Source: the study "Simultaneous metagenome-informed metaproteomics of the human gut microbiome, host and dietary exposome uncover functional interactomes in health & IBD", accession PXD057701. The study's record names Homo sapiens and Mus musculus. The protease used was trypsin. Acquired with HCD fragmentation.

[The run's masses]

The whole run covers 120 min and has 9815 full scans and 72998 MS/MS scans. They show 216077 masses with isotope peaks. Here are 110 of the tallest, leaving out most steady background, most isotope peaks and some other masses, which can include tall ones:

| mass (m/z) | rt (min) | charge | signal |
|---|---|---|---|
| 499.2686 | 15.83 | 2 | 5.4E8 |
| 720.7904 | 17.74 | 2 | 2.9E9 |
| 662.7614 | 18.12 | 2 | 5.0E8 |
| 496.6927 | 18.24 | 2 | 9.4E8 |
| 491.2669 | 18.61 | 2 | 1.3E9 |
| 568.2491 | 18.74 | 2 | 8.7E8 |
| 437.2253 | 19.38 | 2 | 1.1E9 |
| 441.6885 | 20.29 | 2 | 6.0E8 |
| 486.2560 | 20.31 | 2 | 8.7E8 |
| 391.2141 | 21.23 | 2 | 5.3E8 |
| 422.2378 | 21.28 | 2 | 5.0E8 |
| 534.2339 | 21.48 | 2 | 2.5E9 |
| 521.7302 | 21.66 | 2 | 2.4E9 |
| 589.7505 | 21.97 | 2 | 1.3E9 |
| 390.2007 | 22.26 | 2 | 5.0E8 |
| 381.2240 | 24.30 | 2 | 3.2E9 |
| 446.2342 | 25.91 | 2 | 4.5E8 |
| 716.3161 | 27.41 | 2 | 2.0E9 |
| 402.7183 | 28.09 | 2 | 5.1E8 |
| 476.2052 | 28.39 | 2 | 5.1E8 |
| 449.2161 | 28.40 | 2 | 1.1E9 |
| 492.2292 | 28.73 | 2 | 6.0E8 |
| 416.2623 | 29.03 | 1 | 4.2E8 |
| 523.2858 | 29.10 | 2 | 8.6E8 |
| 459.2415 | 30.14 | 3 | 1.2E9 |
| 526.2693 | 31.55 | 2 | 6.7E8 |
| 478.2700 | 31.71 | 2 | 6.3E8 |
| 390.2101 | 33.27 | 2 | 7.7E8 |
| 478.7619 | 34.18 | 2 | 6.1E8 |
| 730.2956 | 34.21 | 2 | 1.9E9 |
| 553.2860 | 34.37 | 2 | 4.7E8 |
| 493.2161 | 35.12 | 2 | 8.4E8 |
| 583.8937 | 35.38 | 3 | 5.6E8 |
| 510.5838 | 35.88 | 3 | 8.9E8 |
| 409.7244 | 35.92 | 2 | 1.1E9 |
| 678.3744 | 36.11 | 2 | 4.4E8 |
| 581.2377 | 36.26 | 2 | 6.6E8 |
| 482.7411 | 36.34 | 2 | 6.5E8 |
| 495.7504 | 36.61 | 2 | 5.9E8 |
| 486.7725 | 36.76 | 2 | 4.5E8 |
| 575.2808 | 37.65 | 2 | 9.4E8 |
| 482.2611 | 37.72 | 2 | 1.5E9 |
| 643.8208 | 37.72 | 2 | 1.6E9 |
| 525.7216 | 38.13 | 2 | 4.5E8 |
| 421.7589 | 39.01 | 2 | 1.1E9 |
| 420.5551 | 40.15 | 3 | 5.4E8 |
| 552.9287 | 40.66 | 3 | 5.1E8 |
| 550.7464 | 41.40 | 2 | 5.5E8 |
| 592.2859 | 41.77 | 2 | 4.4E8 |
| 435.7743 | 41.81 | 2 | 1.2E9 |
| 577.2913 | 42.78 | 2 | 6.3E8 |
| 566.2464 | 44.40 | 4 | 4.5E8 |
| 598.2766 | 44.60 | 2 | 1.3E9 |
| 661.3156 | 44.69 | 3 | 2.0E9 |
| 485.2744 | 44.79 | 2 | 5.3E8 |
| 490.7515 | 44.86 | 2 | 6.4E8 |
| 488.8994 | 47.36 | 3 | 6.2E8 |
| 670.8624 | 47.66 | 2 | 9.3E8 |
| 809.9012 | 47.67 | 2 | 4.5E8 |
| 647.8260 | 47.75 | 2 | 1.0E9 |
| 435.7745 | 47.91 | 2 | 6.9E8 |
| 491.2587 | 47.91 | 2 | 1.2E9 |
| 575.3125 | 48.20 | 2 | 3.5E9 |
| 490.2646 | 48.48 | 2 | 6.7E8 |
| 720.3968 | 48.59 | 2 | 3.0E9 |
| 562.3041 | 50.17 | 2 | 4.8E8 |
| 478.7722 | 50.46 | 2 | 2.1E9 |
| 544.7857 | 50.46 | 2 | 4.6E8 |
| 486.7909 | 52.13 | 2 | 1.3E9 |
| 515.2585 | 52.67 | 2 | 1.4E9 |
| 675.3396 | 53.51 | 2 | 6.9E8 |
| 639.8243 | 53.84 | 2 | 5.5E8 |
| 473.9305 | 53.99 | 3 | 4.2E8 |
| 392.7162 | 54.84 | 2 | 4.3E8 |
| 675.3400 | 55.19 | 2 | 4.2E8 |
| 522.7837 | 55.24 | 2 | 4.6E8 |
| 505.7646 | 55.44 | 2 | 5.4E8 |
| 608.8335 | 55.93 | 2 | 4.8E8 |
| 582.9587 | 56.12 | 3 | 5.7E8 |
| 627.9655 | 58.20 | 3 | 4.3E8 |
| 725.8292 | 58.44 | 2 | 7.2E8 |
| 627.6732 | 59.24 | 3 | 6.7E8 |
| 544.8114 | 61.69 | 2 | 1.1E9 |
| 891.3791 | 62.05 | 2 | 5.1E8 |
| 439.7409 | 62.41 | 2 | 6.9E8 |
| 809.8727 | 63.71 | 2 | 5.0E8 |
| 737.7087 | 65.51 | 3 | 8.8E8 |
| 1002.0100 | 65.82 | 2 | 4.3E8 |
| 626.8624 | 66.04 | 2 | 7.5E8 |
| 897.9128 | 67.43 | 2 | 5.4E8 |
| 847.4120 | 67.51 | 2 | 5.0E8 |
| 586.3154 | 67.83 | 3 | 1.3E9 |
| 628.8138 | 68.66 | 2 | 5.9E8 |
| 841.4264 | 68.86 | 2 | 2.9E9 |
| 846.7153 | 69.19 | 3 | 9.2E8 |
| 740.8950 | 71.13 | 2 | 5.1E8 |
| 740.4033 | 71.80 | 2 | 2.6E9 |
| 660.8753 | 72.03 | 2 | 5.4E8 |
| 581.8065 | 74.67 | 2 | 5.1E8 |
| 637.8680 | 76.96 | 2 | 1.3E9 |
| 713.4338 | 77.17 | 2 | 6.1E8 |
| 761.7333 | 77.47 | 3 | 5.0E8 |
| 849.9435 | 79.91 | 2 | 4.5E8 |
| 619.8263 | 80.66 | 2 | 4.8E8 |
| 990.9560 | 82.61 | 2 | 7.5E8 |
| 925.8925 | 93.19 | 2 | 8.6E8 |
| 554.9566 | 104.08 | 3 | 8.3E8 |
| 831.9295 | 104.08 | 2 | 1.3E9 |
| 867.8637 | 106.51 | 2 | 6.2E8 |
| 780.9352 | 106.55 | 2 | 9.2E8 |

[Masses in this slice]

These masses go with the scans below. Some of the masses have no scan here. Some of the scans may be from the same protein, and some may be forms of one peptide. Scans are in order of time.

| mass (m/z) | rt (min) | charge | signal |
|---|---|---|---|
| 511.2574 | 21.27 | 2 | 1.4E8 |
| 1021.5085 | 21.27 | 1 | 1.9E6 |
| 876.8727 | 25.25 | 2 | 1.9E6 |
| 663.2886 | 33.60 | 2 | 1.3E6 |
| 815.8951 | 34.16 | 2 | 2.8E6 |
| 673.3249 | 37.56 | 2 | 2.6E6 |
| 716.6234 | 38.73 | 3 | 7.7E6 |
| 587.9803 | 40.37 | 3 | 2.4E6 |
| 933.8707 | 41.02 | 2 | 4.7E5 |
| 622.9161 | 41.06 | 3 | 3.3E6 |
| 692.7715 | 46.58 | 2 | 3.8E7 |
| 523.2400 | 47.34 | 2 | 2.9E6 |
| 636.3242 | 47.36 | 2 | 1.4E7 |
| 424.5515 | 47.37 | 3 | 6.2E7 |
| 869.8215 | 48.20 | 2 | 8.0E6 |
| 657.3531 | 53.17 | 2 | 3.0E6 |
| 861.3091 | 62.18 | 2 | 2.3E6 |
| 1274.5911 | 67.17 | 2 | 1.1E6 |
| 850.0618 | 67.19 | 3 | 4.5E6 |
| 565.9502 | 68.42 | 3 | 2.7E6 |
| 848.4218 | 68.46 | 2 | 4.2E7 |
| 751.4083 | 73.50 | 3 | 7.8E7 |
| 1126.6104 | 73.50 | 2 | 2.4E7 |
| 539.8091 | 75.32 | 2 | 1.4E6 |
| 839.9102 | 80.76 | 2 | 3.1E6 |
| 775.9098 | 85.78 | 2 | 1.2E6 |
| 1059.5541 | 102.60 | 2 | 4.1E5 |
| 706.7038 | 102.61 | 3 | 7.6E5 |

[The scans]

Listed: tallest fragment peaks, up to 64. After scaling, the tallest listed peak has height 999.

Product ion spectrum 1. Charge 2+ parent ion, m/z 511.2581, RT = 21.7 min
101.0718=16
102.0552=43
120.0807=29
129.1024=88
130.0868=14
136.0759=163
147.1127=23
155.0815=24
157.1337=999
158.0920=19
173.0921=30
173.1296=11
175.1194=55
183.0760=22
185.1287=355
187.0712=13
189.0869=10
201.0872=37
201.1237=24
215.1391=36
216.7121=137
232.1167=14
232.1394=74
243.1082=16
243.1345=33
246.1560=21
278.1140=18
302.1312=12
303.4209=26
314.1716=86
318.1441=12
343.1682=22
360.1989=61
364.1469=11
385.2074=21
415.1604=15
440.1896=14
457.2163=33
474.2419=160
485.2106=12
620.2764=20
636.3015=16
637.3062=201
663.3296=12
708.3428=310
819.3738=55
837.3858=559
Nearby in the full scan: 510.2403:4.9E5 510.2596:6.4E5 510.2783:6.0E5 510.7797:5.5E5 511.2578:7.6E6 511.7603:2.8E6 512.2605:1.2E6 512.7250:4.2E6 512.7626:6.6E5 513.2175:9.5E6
Top hit: AIEAYNQGR - confident, 99%
Matched peaks:
101.0718,Imm-Q
102.0552,Imm-E
136.0759,Imm-Y
157.1337,a2
158.0920,y1-NH3
173.0921,internal-EA-CO
175.1194,y1
183.0760,internal-EA-H2O
185.1287,b2
201.0872,internal-EA
215.1391,internal-IE-CO
232.1394,y2
243.1082,internal-NQ
243.1345,internal-IE
278.1140,internal-YN
314.1716,b3
360.1989,y3
385.2074,b4
457.2163,y4-NH3
474.2419,y4
620.2764,y5-NH3
637.3062,y5
708.3428,y6
819.3738,y7-H2O
837.3858,y7

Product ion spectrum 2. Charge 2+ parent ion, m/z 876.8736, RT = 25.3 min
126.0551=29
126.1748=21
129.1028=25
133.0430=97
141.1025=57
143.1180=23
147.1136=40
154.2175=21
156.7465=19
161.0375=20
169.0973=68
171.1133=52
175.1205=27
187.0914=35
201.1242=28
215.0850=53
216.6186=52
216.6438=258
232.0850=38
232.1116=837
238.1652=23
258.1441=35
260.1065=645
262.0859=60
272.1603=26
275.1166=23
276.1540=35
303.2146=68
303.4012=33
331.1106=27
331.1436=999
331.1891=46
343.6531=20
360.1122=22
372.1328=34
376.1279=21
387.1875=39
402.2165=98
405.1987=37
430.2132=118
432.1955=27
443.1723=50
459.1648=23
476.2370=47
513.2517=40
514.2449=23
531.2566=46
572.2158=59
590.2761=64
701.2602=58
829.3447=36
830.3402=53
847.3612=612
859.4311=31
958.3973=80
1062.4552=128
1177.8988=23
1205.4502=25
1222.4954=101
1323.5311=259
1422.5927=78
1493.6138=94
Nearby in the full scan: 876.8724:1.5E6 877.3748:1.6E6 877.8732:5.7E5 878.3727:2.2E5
Top hit: C[+57.0215]VAVTC[+57.0215]SQPC[+57.0215]NAEEK - confident, 99%
Matched peaks:
129.1028,y1-H2O
133.0430,a1
143.1180,internal-VA-CO
147.1136,y1
171.1133,internal-VA
201.1242,internal-VT
232.1116,a2
258.1441,y2-H2O
260.1065,b2
262.0859,internal-TC[+57.0215]
272.1603,internal-AVT
276.1540,y2
331.1436,b3
372.1328,internal-PC[+57.0215]N
376.1279,internal-C[+57.0215]SQ
387.1875,y3-H2O
402.2165,a4
405.1987,y3
430.2132,b4
443.1723,internal-PC[+57.0215]NA
476.2370,y4
513.2517,b5-H2O
531.2566,b5
572.2158,internal-PC[+57.0215]NAE
590.2761,y5
701.2602,internal-PC[+57.0215]NAEE
829.3447,y7-H2O
830.3402,y7-NH3
847.3612,y7
958.3973,y8-NH3
1062.4552,y9
1205.4502,y10-NH3
1222.4954,y10
1323.5311,y11
1422.5927,y12
1493.6138,y13

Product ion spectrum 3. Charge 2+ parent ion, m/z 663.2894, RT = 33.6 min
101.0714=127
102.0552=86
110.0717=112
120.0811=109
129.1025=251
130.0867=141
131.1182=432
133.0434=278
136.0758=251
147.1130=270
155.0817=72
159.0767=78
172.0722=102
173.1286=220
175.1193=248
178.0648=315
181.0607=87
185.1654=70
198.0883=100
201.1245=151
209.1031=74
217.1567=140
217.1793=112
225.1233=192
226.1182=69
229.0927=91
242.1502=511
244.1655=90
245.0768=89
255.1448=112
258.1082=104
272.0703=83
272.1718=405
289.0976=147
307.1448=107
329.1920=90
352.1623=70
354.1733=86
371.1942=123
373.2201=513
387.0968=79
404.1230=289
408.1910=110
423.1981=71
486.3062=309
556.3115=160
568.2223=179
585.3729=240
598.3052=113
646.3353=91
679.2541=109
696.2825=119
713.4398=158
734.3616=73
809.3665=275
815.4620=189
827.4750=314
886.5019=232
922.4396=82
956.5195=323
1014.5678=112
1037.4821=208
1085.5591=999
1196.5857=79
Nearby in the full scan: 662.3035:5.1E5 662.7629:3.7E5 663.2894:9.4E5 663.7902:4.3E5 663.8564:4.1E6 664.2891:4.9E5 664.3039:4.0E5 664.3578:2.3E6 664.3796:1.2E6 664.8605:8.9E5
Top hit: C[+57.0215]QDILQC[+57.0215]TC[+57.0215]K - confident, 99%
Matched peaks:
101.0714,Imm-Q
129.1025,y1-H2O
130.0867,y1-NH3
133.0434,a1
147.1130,y1
272.0703,b2-NH3
289.0976,b2
307.1448,y2
387.0968,b3-NH3
404.1230,b3
408.1910,y3
568.2223,y4
679.2541,y5-NH3
696.2825,y5
809.3665,y6
922.4396,y7
1037.4821,y8

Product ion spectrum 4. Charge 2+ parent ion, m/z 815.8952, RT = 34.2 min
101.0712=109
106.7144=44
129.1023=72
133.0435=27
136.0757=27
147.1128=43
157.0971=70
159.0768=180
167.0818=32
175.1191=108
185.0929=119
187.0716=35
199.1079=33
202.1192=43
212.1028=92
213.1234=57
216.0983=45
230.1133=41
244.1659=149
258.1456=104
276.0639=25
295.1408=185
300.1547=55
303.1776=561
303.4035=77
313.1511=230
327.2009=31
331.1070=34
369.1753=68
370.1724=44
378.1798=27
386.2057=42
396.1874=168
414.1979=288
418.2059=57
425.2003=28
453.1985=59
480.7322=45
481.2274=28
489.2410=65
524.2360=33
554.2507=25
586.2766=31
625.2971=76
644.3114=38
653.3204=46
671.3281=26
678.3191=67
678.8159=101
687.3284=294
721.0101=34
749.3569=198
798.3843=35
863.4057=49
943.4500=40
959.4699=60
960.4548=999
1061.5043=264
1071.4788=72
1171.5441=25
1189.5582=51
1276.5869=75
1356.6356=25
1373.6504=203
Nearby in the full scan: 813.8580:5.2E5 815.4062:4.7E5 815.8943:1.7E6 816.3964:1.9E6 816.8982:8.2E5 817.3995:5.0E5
Top hit: TGVPSQTPNPYAN[+0.9840]QR - confident, 98%
Matched peaks:
101.0712,Imm-Q
129.1023,internal-GV-CO
136.0757,Imm-Y
157.0971,internal-GV
159.0768,b2
167.0818,internal-PS-H2O
175.1191,y1
185.0929,internal-PS
187.0716,internal-AN[+0.9840]
199.1079,internal-TP
202.1192,internal-QT-CO
212.1028,internal-PN
216.0983,internal-SQ
230.1133,internal-QT
258.1456,b3
295.1408,internal-PSQ-H2O
303.1776,y2
313.1511,internal-PSQ
414.1979,internal-PSQT
418.2059,y3
480.7322,y8++
489.2410,y4
586.2766,y10-H2O++
625.2971,internal-PSQTPN
653.3204,b7-H2O
671.3281,b7
678.3191,y12-H2O++
678.8159,y12-NH3++
687.3284,y12++
749.3569,y6
863.4057,y7
960.4548,y8
1061.5043,y9
1171.5441,y10-H2O
1189.5582,y10
1276.5869,y11
1356.6356,y12-NH3
1373.6504,y12

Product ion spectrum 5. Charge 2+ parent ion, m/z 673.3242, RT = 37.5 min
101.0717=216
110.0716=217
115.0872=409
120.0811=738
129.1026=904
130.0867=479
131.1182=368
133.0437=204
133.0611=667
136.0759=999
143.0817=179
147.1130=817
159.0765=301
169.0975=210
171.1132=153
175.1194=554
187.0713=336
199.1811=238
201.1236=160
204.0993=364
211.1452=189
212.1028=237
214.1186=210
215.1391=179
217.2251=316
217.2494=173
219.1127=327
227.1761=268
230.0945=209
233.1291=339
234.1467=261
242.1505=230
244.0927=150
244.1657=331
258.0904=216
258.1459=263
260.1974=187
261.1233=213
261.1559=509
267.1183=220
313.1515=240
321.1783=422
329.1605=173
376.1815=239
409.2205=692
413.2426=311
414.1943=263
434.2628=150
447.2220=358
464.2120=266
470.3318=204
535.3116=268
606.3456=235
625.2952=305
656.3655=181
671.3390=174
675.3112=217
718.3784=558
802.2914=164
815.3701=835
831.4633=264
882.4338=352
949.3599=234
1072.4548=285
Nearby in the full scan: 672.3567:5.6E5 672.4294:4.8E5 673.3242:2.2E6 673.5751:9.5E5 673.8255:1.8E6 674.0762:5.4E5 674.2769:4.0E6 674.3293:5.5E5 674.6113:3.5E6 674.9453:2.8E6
Relative to scan 4, this peptide measures about 285.14 Da lighter. Recurring here: scan 4's b2, b3 and b7. Moved by the same mass: that scan's y3 to 133.0611 (y1 here), y4 to 204.0993 (y2 here), y6 to 464.2120 (y4 here), y8 to 675.3112 (y6 here).
Top hit: TGVPSQTPNPYAN - confident, 99%
Matched peaks:
101.0717,Imm-Q
133.0611,y1
136.0759,Imm-Y
159.0765,b2
187.0713,y2-NH3
204.0993,y2
258.1459,b3
464.2120,y4
671.3390,b7
675.3112,y6
882.4338,b9

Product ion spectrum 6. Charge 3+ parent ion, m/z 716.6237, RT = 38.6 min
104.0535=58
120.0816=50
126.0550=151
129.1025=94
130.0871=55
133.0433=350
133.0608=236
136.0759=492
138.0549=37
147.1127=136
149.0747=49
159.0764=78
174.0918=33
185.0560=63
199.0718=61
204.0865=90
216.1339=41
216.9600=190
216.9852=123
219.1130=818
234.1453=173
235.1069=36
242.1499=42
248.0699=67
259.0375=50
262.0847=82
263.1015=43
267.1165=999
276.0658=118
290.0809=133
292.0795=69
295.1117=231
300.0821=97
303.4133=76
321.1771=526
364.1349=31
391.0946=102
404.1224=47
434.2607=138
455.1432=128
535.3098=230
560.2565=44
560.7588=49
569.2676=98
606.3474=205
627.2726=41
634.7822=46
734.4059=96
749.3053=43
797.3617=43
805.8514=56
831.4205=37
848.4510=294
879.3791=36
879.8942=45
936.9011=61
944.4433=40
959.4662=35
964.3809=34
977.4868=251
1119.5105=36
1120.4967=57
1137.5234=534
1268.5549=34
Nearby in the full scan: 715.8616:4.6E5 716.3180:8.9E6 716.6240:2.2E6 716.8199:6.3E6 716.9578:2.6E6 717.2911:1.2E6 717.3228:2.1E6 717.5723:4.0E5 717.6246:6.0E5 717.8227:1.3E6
Top hit: DC[+57.0215]DFLEDGEERN[+203.0794]C[+57.0215]TGK - unlikely, 35%
Matched peaks:
120.0816,Imm-F
129.1025,y1-H2O
130.0871,y1-NH3
133.0433,Imm-C(cam)
147.1127,y1
248.0699,a2
276.0658,b2
391.0946,b3
627.2726,y9++
749.3053,y11++
805.8514,y12++
879.3791,y13++
936.9011,y14++

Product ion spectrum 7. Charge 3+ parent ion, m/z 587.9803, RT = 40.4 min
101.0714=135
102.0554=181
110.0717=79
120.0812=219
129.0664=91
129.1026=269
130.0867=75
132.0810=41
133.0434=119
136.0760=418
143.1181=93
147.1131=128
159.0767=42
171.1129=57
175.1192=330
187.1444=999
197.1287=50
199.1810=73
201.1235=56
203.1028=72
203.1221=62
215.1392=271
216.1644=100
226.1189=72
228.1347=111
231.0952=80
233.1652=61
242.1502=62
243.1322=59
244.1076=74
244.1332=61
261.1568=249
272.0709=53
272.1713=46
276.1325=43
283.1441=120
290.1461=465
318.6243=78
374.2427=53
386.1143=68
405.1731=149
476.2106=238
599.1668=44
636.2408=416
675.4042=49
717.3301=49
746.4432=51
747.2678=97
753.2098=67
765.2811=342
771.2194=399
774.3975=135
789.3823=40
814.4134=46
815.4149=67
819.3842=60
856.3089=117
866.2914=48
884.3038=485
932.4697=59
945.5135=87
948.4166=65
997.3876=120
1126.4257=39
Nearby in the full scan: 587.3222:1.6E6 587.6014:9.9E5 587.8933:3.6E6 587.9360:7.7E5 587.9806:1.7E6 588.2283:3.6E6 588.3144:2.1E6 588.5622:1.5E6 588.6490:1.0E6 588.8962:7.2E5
Top hit: TLTEEDKAQATSLINK - probable, 90%
Matched peaks:
101.0714,Imm-Q
102.0554,Imm-E
129.1026,y1-H2O
130.0867,y1-NH3
147.1131,y1
187.1444,a2
197.1287,b2-H2O
215.1392,b2
244.1332,y2-NH3
261.1568,y2
374.2427,y3
675.4042,y6
746.4432,y7
774.3975,y14++

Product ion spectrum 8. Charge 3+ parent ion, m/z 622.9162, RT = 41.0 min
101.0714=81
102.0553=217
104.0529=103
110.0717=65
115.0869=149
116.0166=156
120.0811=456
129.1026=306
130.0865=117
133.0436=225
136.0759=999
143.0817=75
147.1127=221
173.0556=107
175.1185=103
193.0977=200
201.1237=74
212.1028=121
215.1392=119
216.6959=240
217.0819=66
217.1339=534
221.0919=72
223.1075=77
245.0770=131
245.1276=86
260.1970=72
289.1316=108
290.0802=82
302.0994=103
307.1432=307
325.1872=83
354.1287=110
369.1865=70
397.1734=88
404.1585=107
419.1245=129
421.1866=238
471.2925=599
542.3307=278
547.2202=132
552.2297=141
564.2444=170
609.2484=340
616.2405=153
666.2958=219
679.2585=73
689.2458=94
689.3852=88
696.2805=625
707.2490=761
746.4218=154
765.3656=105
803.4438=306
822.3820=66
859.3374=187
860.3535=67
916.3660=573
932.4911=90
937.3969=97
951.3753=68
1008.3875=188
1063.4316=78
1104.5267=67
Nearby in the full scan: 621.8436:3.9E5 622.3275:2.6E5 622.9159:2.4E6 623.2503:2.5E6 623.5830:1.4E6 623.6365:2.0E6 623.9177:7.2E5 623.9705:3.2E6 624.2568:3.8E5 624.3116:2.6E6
Top hit: KC[+57.0215]EEC[+57.0215]PFGYSGMNC[+57.0215]K - confident, 99%
Matched peaks:
102.0553,Imm-E
104.0529,Imm-M
120.0811,Imm-F
129.1026,y1-H2O
130.0865,y1-NH3
133.0436,Imm-C(cam)
136.0759,Imm-Y
147.1127,y1
193.0977,internal-GY-CO
217.1339,internal-PF-CO
221.0919,internal-GY
245.1276,internal-PF
289.1316,b2
290.0802,internal-C[+57.0215]E
307.1432,y2
354.1287,b5++
404.1585,y3-NH3
419.1245,internal-C[+57.0215]EE
421.1866,y3
547.2202,b4
552.2297,y4
609.2484,y5
679.2585,y6-NH3
689.2458,b5-H2O
696.2805,y6
707.2490,b5
859.3374,y7
916.3660,y8
951.3753,b7
1008.3875,b8
1063.4316,y9

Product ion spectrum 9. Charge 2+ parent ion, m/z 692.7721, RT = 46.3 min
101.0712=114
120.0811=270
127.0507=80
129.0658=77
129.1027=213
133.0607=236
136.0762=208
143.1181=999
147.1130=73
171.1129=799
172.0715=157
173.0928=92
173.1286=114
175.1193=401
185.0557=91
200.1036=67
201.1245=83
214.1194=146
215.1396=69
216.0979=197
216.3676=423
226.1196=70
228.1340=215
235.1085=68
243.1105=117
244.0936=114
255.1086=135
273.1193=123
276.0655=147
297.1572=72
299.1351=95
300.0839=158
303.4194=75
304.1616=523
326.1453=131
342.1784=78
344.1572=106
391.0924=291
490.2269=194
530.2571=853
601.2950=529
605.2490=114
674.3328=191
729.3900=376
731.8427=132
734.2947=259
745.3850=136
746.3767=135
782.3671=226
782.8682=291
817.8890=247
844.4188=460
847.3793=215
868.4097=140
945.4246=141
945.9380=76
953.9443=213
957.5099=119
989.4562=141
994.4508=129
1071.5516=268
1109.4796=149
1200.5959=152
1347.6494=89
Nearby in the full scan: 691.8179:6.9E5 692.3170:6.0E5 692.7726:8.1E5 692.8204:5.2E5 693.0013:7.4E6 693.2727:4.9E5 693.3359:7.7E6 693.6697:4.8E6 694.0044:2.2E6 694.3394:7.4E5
Top hit: DC[+57.0215]DFLEDGEER - confident, 99%
Matched peaks:
120.0811,Imm-F
175.1193,y1
276.0655,b2
304.1616,y2
391.0924,b3
490.2269,y4
605.2490,y5
734.2947,y6
847.3793,y7
994.4508,y8
1109.4796,y9

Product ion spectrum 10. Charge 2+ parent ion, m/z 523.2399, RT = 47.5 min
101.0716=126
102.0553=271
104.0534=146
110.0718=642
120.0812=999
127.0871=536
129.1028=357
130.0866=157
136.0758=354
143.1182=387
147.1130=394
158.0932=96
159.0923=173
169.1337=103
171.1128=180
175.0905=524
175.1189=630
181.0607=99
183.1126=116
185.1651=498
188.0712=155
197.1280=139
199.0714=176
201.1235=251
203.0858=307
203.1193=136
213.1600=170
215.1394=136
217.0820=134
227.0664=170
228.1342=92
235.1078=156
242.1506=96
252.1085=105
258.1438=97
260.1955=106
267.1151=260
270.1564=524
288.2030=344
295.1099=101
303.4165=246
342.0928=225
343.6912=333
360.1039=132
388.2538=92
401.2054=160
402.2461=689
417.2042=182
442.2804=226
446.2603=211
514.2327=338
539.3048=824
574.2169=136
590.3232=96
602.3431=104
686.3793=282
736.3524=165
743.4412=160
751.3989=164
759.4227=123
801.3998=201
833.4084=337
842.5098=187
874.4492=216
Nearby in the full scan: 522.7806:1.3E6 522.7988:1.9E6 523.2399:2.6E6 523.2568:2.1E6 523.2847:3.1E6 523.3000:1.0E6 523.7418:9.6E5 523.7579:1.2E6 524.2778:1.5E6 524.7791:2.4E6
Top hit: EDDFHNLR - confident, 99%
Matched peaks:
102.0553,a1
110.0718,Imm-H
120.0812,Imm-F
158.0932,y1-NH3
175.1189,y1
217.0820,a2
227.0664,b2-H2O
228.1342,internal-NL
252.1085,internal-HN
270.1564,y4++
288.2030,y2
342.0928,b3-H2O
343.6912,y5++
360.1039,b3
401.2054,y6++
402.2461,y3
514.2327,precursor-H2O++
539.3048,y4
686.3793,y5
801.3998,y6

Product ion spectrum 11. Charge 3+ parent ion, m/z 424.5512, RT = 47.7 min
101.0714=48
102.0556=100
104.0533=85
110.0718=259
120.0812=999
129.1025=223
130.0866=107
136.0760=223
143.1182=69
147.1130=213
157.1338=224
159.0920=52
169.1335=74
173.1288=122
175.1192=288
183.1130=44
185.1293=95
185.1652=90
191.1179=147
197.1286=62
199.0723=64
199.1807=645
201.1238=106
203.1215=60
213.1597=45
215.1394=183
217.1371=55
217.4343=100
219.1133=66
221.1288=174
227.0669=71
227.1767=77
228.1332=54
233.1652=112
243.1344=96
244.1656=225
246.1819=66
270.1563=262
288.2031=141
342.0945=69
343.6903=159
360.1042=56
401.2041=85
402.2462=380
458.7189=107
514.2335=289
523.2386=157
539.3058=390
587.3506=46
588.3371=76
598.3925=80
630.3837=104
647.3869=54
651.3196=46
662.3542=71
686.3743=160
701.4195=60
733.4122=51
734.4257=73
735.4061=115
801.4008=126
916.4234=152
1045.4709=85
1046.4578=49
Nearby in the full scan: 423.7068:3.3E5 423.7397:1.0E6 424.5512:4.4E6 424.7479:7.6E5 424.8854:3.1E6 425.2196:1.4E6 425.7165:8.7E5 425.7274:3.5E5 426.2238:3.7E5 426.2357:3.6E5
Against scan 10, this peptide measures about 226.17 Da heavier. The two peak together, so the shorter may have broken off the longer in the ion source. Shared peaks include scan 10's y2, y3, y4, y4++, y5, y5++, y6 and y6++.
Top hit: LIEDDFHNLR - confident, 99%
Matched peaks:
102.0556,Imm-E
110.0718,Imm-H
120.0812,Imm-F
175.1192,y1
199.1807,a2
215.1394,internal-IE-CO
227.1767,b2
228.1332,internal-NL
243.1344,internal-IE
270.1563,y4++
288.2031,y2
342.0945,internal-EDD-H2O
343.6903,y5++
360.1042,internal-EDD
401.2041,y6++
402.2462,y3
458.7189,y7++
514.2335,y8-H2O++
523.2386,y8++
539.3058,y4
686.3743,y5
801.4008,y6
916.4234,y7
1045.4709,y8

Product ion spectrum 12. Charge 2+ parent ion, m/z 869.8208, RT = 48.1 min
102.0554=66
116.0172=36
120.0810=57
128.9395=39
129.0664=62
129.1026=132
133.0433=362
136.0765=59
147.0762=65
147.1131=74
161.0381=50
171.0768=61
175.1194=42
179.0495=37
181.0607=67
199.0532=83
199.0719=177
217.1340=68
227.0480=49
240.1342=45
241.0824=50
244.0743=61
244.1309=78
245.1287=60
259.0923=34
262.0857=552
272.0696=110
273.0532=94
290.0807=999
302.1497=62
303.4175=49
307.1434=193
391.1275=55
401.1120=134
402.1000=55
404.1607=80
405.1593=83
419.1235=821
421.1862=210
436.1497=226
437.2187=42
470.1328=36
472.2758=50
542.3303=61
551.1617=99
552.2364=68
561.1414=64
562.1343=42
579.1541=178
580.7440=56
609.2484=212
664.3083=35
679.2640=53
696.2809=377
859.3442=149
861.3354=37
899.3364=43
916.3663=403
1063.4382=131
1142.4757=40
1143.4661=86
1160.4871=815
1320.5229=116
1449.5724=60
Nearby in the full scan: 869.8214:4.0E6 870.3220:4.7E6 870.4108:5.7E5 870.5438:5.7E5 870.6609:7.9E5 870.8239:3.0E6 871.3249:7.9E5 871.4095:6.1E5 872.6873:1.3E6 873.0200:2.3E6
Relative to scan 8, the neutral mass is about 128.10 Da lighter. The peaks in common include that scan's y1, y2, y3, y5, y6, y7, y8 and y9. Moved by the same mass: scan 8's b4 to 419.1235 (b3 here), b5 to 579.1541 (b4 here).
Top hit: C[+57.0215]EEC[+57.0215]PFGYSGMNC[+57.0215]K - confident, 99%
Matched peaks:
102.0554,Imm-E
120.0810,Imm-F
129.1026,y1-H2O
133.0433,a1
136.0765,Imm-Y
147.1131,y1
217.1340,internal-PF-CO
241.0824,internal-EE-H2O
245.1287,internal-PF
259.0923,internal-EE
262.0857,a2
272.0696,b2-H2O
290.0807,b2
302.1497,internal-PFG
307.1434,y2
391.1275,a3
401.1120,b3-H2O
404.1607,y3-NH3
405.1593,internal-C[+57.0215]PF
419.1235,b3
421.1862,y3
551.1617,a4
561.1414,b4-H2O
579.1541,b4
580.7440,y10++
609.2484,y5
696.2809,y6
859.3442,y7
899.3364,y8-NH3
916.3663,y8
1063.4382,y9
1142.4757,y10-H2O
1143.4661,y10-NH3
1160.4871,y10
1320.5229,y11
1449.5724,y12

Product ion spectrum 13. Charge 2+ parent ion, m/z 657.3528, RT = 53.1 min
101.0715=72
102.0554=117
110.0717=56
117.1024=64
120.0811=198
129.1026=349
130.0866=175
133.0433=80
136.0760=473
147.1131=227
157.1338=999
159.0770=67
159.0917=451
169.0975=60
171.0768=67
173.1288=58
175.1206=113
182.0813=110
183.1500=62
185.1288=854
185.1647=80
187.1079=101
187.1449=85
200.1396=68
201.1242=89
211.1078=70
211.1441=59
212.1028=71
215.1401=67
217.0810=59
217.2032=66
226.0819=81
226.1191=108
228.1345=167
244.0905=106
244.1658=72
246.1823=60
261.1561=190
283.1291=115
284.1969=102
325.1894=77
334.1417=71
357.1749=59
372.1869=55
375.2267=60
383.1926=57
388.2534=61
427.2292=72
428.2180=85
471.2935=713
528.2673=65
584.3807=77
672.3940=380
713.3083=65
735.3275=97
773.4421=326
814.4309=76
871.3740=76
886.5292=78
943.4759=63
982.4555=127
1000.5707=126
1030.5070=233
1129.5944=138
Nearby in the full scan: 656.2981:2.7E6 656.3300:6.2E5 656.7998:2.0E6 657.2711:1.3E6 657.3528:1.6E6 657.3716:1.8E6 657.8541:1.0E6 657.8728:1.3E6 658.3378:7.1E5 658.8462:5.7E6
Top hit: ALVSEDDIPINK - confident, 99%
Matched peaks:
102.0554,Imm-E
129.1026,y1-H2O
130.0866,y1-NH3
147.1131,y1
157.1338,a2
185.1288,b2
261.1561,y2
284.1969,b3
325.1894,internal-PIN
471.2935,y4
584.3807,y5
814.4309,y7
943.4759,y8
1030.5070,y9

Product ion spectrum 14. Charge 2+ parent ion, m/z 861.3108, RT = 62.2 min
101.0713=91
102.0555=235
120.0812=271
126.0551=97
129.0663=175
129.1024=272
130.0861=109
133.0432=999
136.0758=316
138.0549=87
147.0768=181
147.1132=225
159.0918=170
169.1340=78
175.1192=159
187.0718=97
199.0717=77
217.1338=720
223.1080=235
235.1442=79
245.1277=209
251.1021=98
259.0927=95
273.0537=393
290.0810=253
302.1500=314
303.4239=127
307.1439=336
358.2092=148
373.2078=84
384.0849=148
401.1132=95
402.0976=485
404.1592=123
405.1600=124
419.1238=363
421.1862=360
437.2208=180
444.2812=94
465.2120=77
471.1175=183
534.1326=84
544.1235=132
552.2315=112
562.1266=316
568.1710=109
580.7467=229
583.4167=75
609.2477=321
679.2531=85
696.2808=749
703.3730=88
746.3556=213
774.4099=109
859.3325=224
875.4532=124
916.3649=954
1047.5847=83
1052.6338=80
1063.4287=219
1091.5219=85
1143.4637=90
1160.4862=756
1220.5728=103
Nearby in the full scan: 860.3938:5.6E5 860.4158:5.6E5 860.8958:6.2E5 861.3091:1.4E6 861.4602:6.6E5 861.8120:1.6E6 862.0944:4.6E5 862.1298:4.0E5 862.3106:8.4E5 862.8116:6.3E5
Relative to scan 12, this peptide measures about 17.02 Da lighter. Recurring here: scan 12's y2, y3, y5, y6, y8, y9, y10 and y10++. Moved by the same mass: scan 12's b2 to 273.0537, b3 to 402.0976, b4 to 562.1266.
Top hit: C[+39.9949]EEC[+57.0215]PFGYSGMNC[+57.0215]K - likely, 75%
Matched peaks:
102.0555,Imm-E
120.0812,Imm-F
129.1024,y1-H2O
130.0861,y1-NH3
133.0432,Imm-C(cam)
136.0758,Imm-Y
147.1132,y1
217.1338,internal-PF-CO
223.1080,internal-YS-CO
245.1277,internal-PF
251.1021,internal-YS
259.0927,internal-EE
273.0537,b2
290.0810,internal-EC[+57.0215]
302.1500,internal-PFG
307.1439,y2
384.0849,b3-H2O
401.1132,internal-EEC[+57.0215]-H2O
402.0976,b3
404.1592,y3-NH3
405.1600,internal-C[+57.0215]PF
419.1238,internal-EEC[+57.0215]
421.1862,y3
465.2120,internal-PFGY
534.1326,a4
552.2315,y4
562.1266,b4
580.7467,y10++
609.2477,y5
679.2531,y6-NH3
696.2808,y6
916.3649,y8
1063.4287,y9
1143.4637,y10-NH3
1160.4862,y10

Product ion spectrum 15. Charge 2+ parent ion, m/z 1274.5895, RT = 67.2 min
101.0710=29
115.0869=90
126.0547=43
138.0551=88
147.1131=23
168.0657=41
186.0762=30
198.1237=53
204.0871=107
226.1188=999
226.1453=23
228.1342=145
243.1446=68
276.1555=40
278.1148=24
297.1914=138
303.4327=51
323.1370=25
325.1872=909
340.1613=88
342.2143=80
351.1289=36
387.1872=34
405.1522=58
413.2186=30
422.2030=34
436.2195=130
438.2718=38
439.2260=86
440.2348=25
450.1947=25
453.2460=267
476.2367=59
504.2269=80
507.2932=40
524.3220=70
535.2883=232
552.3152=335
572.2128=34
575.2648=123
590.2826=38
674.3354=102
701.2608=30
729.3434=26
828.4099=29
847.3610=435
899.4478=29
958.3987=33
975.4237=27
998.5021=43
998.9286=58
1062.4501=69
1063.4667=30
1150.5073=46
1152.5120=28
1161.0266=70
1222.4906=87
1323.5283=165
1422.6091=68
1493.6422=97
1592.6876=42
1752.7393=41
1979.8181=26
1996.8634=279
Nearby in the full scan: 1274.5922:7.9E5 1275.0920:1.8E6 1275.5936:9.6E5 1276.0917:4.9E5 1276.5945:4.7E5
Relative to scan 2, this peptide measures about 795.43 Da heavier. The peaks in common include that scan's y4, y5, y7, y9, y10, y11, y12 and y13.
Top hit: LNPQVPFC[+57.0215]VAVTC[+57.0215]SQPC[+57.0215]NAEEK - confident, 99%
Matched peaks:
101.0710,Imm-Q
147.1131,y1
198.1237,internal-PQ-CO
226.1188,internal-PQ
228.1342,b2
276.1555,y2
297.1914,a3
325.1872,b3
340.1613,internal-NPQ
387.1872,y3-H2O
436.2195,b4-NH3
453.2460,b4
476.2367,y4
504.2269,internal-VPFC[+57.0215]
524.3220,a5
535.2883,b5-NH3
552.3152,b5
572.2128,internal-PC[+57.0215]NAE
575.2648,internal-PFC[+57.0215]VA
590.2826,y5
674.3354,internal-PFC[+57.0215]VAV
701.2608,internal-PC[+57.0215]NAEE
729.3434,internal-PQVPFC[+57.0215]
847.3610,y7
958.3987,y8-NH3
975.4237,y8
998.9286,y17++
1062.4501,y9
1152.5120,y20-NH3++
1161.0266,y20++
1222.4906,y10
1323.5283,y11
1422.6091,y12
1493.6422,y13
1592.6876,y14
1752.7393,y15
1979.8181,y17-NH3
1996.8634,y17

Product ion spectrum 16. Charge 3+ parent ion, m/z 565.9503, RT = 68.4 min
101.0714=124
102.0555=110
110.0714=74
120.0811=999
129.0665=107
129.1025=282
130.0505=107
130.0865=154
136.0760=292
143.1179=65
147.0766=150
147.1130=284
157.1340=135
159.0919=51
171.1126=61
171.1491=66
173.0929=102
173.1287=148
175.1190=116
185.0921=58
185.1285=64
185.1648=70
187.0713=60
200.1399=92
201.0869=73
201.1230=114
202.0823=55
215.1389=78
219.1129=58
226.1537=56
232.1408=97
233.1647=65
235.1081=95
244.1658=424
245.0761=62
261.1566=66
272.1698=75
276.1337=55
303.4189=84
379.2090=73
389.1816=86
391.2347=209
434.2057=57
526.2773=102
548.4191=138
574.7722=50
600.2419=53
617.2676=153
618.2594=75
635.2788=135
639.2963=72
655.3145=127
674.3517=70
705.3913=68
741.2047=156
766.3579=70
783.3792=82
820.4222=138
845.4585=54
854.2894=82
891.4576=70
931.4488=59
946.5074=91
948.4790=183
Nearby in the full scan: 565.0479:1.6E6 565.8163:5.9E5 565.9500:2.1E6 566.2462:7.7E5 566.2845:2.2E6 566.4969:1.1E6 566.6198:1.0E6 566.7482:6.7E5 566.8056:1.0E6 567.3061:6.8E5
Top hit: QTGFSNLGADNSIFPK - confident, 99%
Matched peaks:
101.0714,a1
120.0811,Imm-F
129.0665,internal-GA
129.1025,y1-H2O
130.0865,y1-NH3
143.1179,internal-LG-CO
147.1130,y1
171.1126,internal-LG
173.1287,internal-SI-CO
187.0713,internal-AD
201.1230,internal-SI
202.0823,internal-SN
226.1537,y2-H2O
235.1081,internal-FS
244.1658,y2
391.2347,y3
434.2057,b4
617.2676,b6-H2O
635.2788,b6
705.3913,y6
820.4222,y7
891.4576,y8
931.4488,y9-NH3
948.4790,y9

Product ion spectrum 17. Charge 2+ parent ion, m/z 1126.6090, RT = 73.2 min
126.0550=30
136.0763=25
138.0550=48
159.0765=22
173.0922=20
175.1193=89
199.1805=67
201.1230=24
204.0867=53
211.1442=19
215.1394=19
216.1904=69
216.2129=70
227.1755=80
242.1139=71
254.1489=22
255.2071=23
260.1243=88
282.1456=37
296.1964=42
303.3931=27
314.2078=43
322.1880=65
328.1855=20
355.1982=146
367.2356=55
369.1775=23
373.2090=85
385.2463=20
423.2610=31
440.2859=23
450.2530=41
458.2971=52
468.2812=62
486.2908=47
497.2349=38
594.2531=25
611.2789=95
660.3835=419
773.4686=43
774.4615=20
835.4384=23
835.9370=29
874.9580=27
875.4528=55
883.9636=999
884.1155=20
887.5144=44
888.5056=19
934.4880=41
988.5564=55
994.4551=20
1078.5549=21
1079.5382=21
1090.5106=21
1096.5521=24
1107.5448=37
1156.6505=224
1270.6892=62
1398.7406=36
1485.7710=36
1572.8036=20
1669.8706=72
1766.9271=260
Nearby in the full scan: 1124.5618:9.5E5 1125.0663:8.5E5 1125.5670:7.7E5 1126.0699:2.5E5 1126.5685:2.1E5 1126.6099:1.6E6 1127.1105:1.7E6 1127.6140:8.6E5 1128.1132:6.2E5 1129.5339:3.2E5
Top hit: LLSATPPSSQNPATNIPLQFR - confident, 99%
Matched peaks:
159.0765,internal-SA
173.0922,internal-AT
175.1193,y1
199.1805,a2
201.1230,internal-LS
211.1442,internal-IP
227.1755,b2
242.1139,internal-SAT-H2O
260.1243,internal-SAT
282.1456,internal-PPS
296.1964,b3-H2O
314.2078,b3
322.1880,y2
367.2356,b4-H2O
369.1775,internal-PPSS
373.2090,internal-LSAT
385.2463,b4
450.2530,y3
458.2971,a5
468.2812,b5-H2O
486.2908,b5
497.2349,internal-PPSSQ
611.2789,internal-PPSSQN
660.3835,y5
773.4686,y6
835.4384,y15++
835.9370,y15++ 13C
874.9580,y16-H2O++
875.4528,y16-NH3++
883.9636,y16++
887.5144,y7
934.4880,y17++
988.5564,y8
1078.5549,b11-H2O
1079.5382,b11-NH3
1096.5521,b11
1156.6505,y10
1270.6892,y11
1398.7406,y12
1485.7710,y13
1572.8036,y14
1669.8706,y15
1766.9271,y16

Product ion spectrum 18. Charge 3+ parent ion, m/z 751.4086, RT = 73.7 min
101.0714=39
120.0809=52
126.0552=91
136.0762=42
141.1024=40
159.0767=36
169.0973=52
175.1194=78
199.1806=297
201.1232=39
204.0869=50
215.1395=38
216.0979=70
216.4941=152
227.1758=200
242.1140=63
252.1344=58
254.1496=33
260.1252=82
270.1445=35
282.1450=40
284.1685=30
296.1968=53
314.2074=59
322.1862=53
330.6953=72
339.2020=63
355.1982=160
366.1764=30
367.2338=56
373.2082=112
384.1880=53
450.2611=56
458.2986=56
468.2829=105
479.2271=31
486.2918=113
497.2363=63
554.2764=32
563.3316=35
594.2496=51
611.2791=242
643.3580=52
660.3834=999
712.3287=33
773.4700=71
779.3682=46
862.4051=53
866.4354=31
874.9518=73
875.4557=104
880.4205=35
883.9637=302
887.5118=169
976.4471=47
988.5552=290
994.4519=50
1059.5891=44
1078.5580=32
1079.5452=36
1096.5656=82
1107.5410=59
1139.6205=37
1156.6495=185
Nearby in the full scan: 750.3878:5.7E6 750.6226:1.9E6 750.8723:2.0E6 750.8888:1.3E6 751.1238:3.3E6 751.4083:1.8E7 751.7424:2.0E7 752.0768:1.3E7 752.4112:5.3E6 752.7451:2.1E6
The same neutral mass as scan 17, at another charge and at about the same time. Shared peaks include scan 17's y1, y2, y5, y6, y7, y8, y10 and y16++.
Top hit: LLSATPPSSQNPATNIPLQFR - confident, 99%
Matched peaks:
101.0714,Imm-Q
120.0809,Imm-F
141.1024,internal-PA-CO
159.0767,internal-SA
169.0973,internal-PA
175.1194,y1
199.1806,a2
201.1232,internal-LS
216.0979,internal-SQ
227.1758,b2
242.1140,internal-SAT-H2O
252.1344,internal-ATP-H2O
260.1252,internal-SAT
270.1445,internal-ATP
282.1450,internal-PPS
296.1968,b3-H2O
314.2074,b3
322.1862,y2
330.6953,y5++
339.2020,internal-PLQ
367.2338,b4-H2O
373.2082,internal-LSAT
384.1880,internal-NPAT
458.2986,a5
468.2829,b5-H2O
486.2918,b5
497.2363,internal-PPSSQ
563.3316,y4
611.2791,internal-PPSSQN
643.3580,y5-NH3
660.3834,y5
773.4700,y6
874.9518,y16-H2O++
875.4557,y16-NH3++
883.9637,y16++
887.5118,y7
988.5552,y8
1059.5891,y9
1078.5580,b11-H2O
1079.5452,b11-NH3
1096.5656,b11
1139.6205,y10-NH3
1156.6495,y10

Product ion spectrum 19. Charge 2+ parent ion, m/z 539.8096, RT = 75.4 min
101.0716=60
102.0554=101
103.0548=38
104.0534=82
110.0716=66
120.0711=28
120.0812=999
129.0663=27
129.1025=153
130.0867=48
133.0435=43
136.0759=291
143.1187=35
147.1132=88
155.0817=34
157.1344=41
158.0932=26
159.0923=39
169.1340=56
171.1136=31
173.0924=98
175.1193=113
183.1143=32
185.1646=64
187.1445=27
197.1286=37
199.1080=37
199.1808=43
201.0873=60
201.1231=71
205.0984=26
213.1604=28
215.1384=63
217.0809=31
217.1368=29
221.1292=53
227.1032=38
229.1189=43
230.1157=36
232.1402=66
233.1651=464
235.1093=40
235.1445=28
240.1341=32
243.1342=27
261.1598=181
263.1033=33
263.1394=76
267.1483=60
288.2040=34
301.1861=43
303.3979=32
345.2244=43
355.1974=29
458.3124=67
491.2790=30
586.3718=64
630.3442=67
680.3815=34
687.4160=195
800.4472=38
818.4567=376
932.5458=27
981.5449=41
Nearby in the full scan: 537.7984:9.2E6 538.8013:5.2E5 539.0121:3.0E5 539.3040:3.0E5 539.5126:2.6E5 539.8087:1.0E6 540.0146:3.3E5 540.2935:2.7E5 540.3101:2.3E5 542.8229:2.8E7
Top hit: FLMTQLIGR - confident, 99%
Matched peaks:
101.0716,Imm-Q
104.0534,Imm-M
120.0812,Imm-F
143.1187,internal-IG-CO
158.0932,y1-NH3
171.1136,internal-IG
175.1193,y1
230.1157,internal-TQ
232.1402,y2
233.1651,a2
261.1598,b2
345.2244,y3
458.3124,y4
586.3718,y5
687.4160,y6
800.4472,y7-H2O
818.4567,y7

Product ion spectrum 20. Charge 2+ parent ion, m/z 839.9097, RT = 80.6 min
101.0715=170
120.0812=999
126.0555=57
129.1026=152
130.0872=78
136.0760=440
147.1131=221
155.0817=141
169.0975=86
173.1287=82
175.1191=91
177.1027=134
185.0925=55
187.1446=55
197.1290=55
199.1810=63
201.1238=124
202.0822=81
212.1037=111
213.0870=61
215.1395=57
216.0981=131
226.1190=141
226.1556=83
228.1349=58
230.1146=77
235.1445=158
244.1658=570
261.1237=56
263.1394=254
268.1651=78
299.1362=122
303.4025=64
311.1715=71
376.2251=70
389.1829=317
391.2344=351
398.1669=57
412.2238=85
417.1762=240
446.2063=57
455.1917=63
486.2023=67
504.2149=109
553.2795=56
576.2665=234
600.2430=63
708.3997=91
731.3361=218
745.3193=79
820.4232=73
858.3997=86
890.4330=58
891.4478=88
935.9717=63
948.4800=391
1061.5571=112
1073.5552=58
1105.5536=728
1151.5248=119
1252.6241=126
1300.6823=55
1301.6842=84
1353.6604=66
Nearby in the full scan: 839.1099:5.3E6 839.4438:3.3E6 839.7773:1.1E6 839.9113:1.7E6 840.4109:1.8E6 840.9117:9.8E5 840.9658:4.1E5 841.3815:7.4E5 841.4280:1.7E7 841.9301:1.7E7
Against scan 16, this peptide measures about 17.02 Da lighter. Shared peaks include that scan's y1, y2, y3, y7 and y9. Moved by the same mass: scan 16's b4 to 417.1762.
Top hit: [-17.0265]-QTGFSNLGADNSIFPK - confident, 99%
Matched peaks:
101.0715,Imm-Q
120.0812,Imm-F
129.1026,y1-H2O
130.0872,y1-NH3
147.1131,y1
185.0925,a2
213.0870,b2
226.1556,y2-H2O
244.1658,y2
389.1829,a4
391.2344,y3
417.1762,b4
486.2023,b5-H2O
504.2149,b5
600.2430,b6-H2O
731.3361,b7
820.4232,y7
948.4800,y9
1061.5571,y10

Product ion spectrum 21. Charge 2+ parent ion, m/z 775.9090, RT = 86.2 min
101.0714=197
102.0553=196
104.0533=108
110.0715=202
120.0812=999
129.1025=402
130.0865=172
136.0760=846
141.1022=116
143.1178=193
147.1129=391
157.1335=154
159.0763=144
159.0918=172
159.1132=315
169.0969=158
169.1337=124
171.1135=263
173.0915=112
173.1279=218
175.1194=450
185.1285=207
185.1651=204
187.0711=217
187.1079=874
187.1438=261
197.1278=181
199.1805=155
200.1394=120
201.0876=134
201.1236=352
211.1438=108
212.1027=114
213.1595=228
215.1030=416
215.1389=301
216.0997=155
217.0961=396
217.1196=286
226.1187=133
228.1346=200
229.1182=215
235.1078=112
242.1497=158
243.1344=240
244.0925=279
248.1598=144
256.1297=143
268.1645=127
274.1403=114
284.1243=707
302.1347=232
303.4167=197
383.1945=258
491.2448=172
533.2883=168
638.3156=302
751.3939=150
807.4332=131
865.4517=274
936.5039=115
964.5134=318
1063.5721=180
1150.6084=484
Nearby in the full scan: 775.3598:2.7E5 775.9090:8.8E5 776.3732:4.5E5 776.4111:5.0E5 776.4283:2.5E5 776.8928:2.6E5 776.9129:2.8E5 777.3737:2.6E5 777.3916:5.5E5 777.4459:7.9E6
Top hit: DVSVSVVNIFGADTK - confident, 99%
Matched peaks:
120.0812,Imm-F
129.1025,y1-H2O
130.0865,y1-NH3
147.1129,y1
187.1079,a2
215.1030,b2
244.0925,internal-GAD
248.1598,y2
274.1403,a3
284.1243,b3-H2O
302.1347,b3
383.1945,b4-H2O
491.2448,y5
638.3156,y6
751.3939,y7
865.4517,y8
964.5134,y9
1063.5721,y10
1150.6084,y11

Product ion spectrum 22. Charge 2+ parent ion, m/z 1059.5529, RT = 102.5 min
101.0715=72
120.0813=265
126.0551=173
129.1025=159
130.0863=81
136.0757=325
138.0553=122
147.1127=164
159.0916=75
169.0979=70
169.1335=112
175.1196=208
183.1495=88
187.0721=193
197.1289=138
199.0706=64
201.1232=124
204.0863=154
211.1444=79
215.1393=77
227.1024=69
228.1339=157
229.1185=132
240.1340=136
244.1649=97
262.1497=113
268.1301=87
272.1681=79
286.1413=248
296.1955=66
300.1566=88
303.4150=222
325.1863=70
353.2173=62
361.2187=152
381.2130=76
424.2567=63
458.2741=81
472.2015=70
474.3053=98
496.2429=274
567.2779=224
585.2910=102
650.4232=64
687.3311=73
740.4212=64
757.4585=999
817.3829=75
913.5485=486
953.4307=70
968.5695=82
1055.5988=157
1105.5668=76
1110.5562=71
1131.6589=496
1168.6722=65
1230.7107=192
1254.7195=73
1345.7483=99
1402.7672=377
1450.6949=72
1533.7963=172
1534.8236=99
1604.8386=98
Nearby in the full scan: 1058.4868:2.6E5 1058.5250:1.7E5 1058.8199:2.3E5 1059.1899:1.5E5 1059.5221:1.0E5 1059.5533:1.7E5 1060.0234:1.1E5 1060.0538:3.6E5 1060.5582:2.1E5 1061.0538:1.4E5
Top hit: EGVLDAMGDVAFGVPSVIVSR - confident, 99%
Matched peaks:
120.0813,Imm-F
169.1335,internal-VP-CO
175.1196,y1
187.0721,b2
197.1289,internal-VP
201.1232,internal-LD-CO
229.1185,internal-LD
262.1497,y2
268.1301,b3-H2O
286.1413,b3
300.1566,internal-LDA
361.2187,y3
381.2130,b4-H2O
474.3053,y4
496.2429,b5-H2O
567.2779,b6-H2O
585.2910,b6
740.4212,y7-NH3
757.4585,y7
913.5485,y9
1131.6589,y11
1230.7107,y12
1345.7483,y13
1402.7672,y14
1533.7963,y15
1604.8386,y16

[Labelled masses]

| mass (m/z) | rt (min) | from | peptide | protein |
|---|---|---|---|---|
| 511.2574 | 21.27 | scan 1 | AIEAYNQGR | Ngp |
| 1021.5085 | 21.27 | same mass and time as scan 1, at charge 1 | AIEAYNQGR | Ngp |
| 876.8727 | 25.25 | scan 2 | C[+57.0215]VAVTC[+57.0215]SQPC[+57.0215]NAEEK | Muc13 |
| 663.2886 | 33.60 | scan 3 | C[+57.0215]QDILQC[+57.0215]TC[+57.0215]K | Muc13 |
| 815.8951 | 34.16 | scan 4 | TGVPSQTPNPYAN[+0.9840]QR | Muc13 |
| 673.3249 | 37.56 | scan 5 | TGVPSQTPNPYAN | Muc13 |
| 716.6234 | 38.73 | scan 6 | DC[+57.0215]DFLEDGEERN[+203.0794]C[+57.0215]TGK (only a guess) | Ngp, if the peptide is right |
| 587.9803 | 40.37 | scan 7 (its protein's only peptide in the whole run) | TLTEEDKAQATSLINK | Scgb1b27 (rests on one peptide) |
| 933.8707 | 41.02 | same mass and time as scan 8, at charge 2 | KC[+57.0215]EEC[+57.0215]PFGYSGMNC[+57.0215]K | Muc13 |
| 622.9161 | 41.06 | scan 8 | KC[+57.0215]EEC[+57.0215]PFGYSGMNC[+57.0215]K | Muc13 |
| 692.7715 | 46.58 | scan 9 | DC[+57.0215]DFLEDGEER | Ngp |
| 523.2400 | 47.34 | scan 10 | EDDFHNLR | Muc13 |
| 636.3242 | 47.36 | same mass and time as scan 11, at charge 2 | LIEDDFHNLR | Muc13 |
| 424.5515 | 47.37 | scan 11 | LIEDDFHNLR | Muc13 |
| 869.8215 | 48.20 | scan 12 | C[+57.0215]EEC[+57.0215]PFGYSGMNC[+57.0215]K | Muc13 |
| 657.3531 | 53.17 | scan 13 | ALVSEDDIPINK | Lcn3 |
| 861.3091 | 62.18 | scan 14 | C[+39.9949]EEC[+57.0215]PFGYSGMNC[+57.0215]K (uncertain) | Muc13, if the peptide is right |
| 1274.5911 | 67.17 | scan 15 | LNPQVPFC[+57.0215]VAVTC[+57.0215]SQPC[+57.0215]NAEEK | Muc13 |
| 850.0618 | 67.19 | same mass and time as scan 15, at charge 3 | LNPQVPFC[+57.0215]VAVTC[+57.0215]SQPC[+57.0215]NAEEK | Muc13 |
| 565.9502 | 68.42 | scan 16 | QTGFSNLGADNSIFPK | Muc13 |
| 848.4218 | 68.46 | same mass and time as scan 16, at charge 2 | QTGFSNLGADNSIFPK | Muc13 |
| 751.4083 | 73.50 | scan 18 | LLSATPPSSQNPATNIPLQFR | Ngp |
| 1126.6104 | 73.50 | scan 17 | LLSATPPSSQNPATNIPLQFR | Ngp |
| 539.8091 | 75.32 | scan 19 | FLMTQLIGR | Lcn3 |
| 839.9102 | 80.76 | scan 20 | [-17.0265]-QTGFSNLGADNSIFPK | Muc13 |
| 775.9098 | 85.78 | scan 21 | DVSVSVVNIFGADTK | Muc13 |
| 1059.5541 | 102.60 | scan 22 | EGVLDAMGDVAFGVPSVIVSR | Ces1f |
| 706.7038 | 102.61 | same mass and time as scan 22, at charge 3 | EGVLDAMGDVAFGVPSVIVSR | Ces1f |

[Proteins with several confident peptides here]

- Scans 1, 9, 17 and 18: 3 peptides of Neutrophilic granule protein (Ngp, O08692, Mus musculus). These scans cover residues 34-42, 50-70 and 86-96 of its 167 residues. Scan 6 may belong here too.
- Scans 2, 3, 4, 5, 8, 10, 11, 12, 15, 16, 20 and 21: 11 peptides of Mucin-13 (Muc13, P19467, Mus musculus). These scans cover residues 346-360, 402-411, 417-438, 465-479, 522-531, 534-549 and 552-566 of its 573 residues. Scan 14 may belong here too.
- Scans 13 and 19: 2 peptides of Vomeronasal secretory protein 1 (Lcn3, Q62471, Mus musculus). These scans cover residues 39-50 and 125-133 of its 182 residues.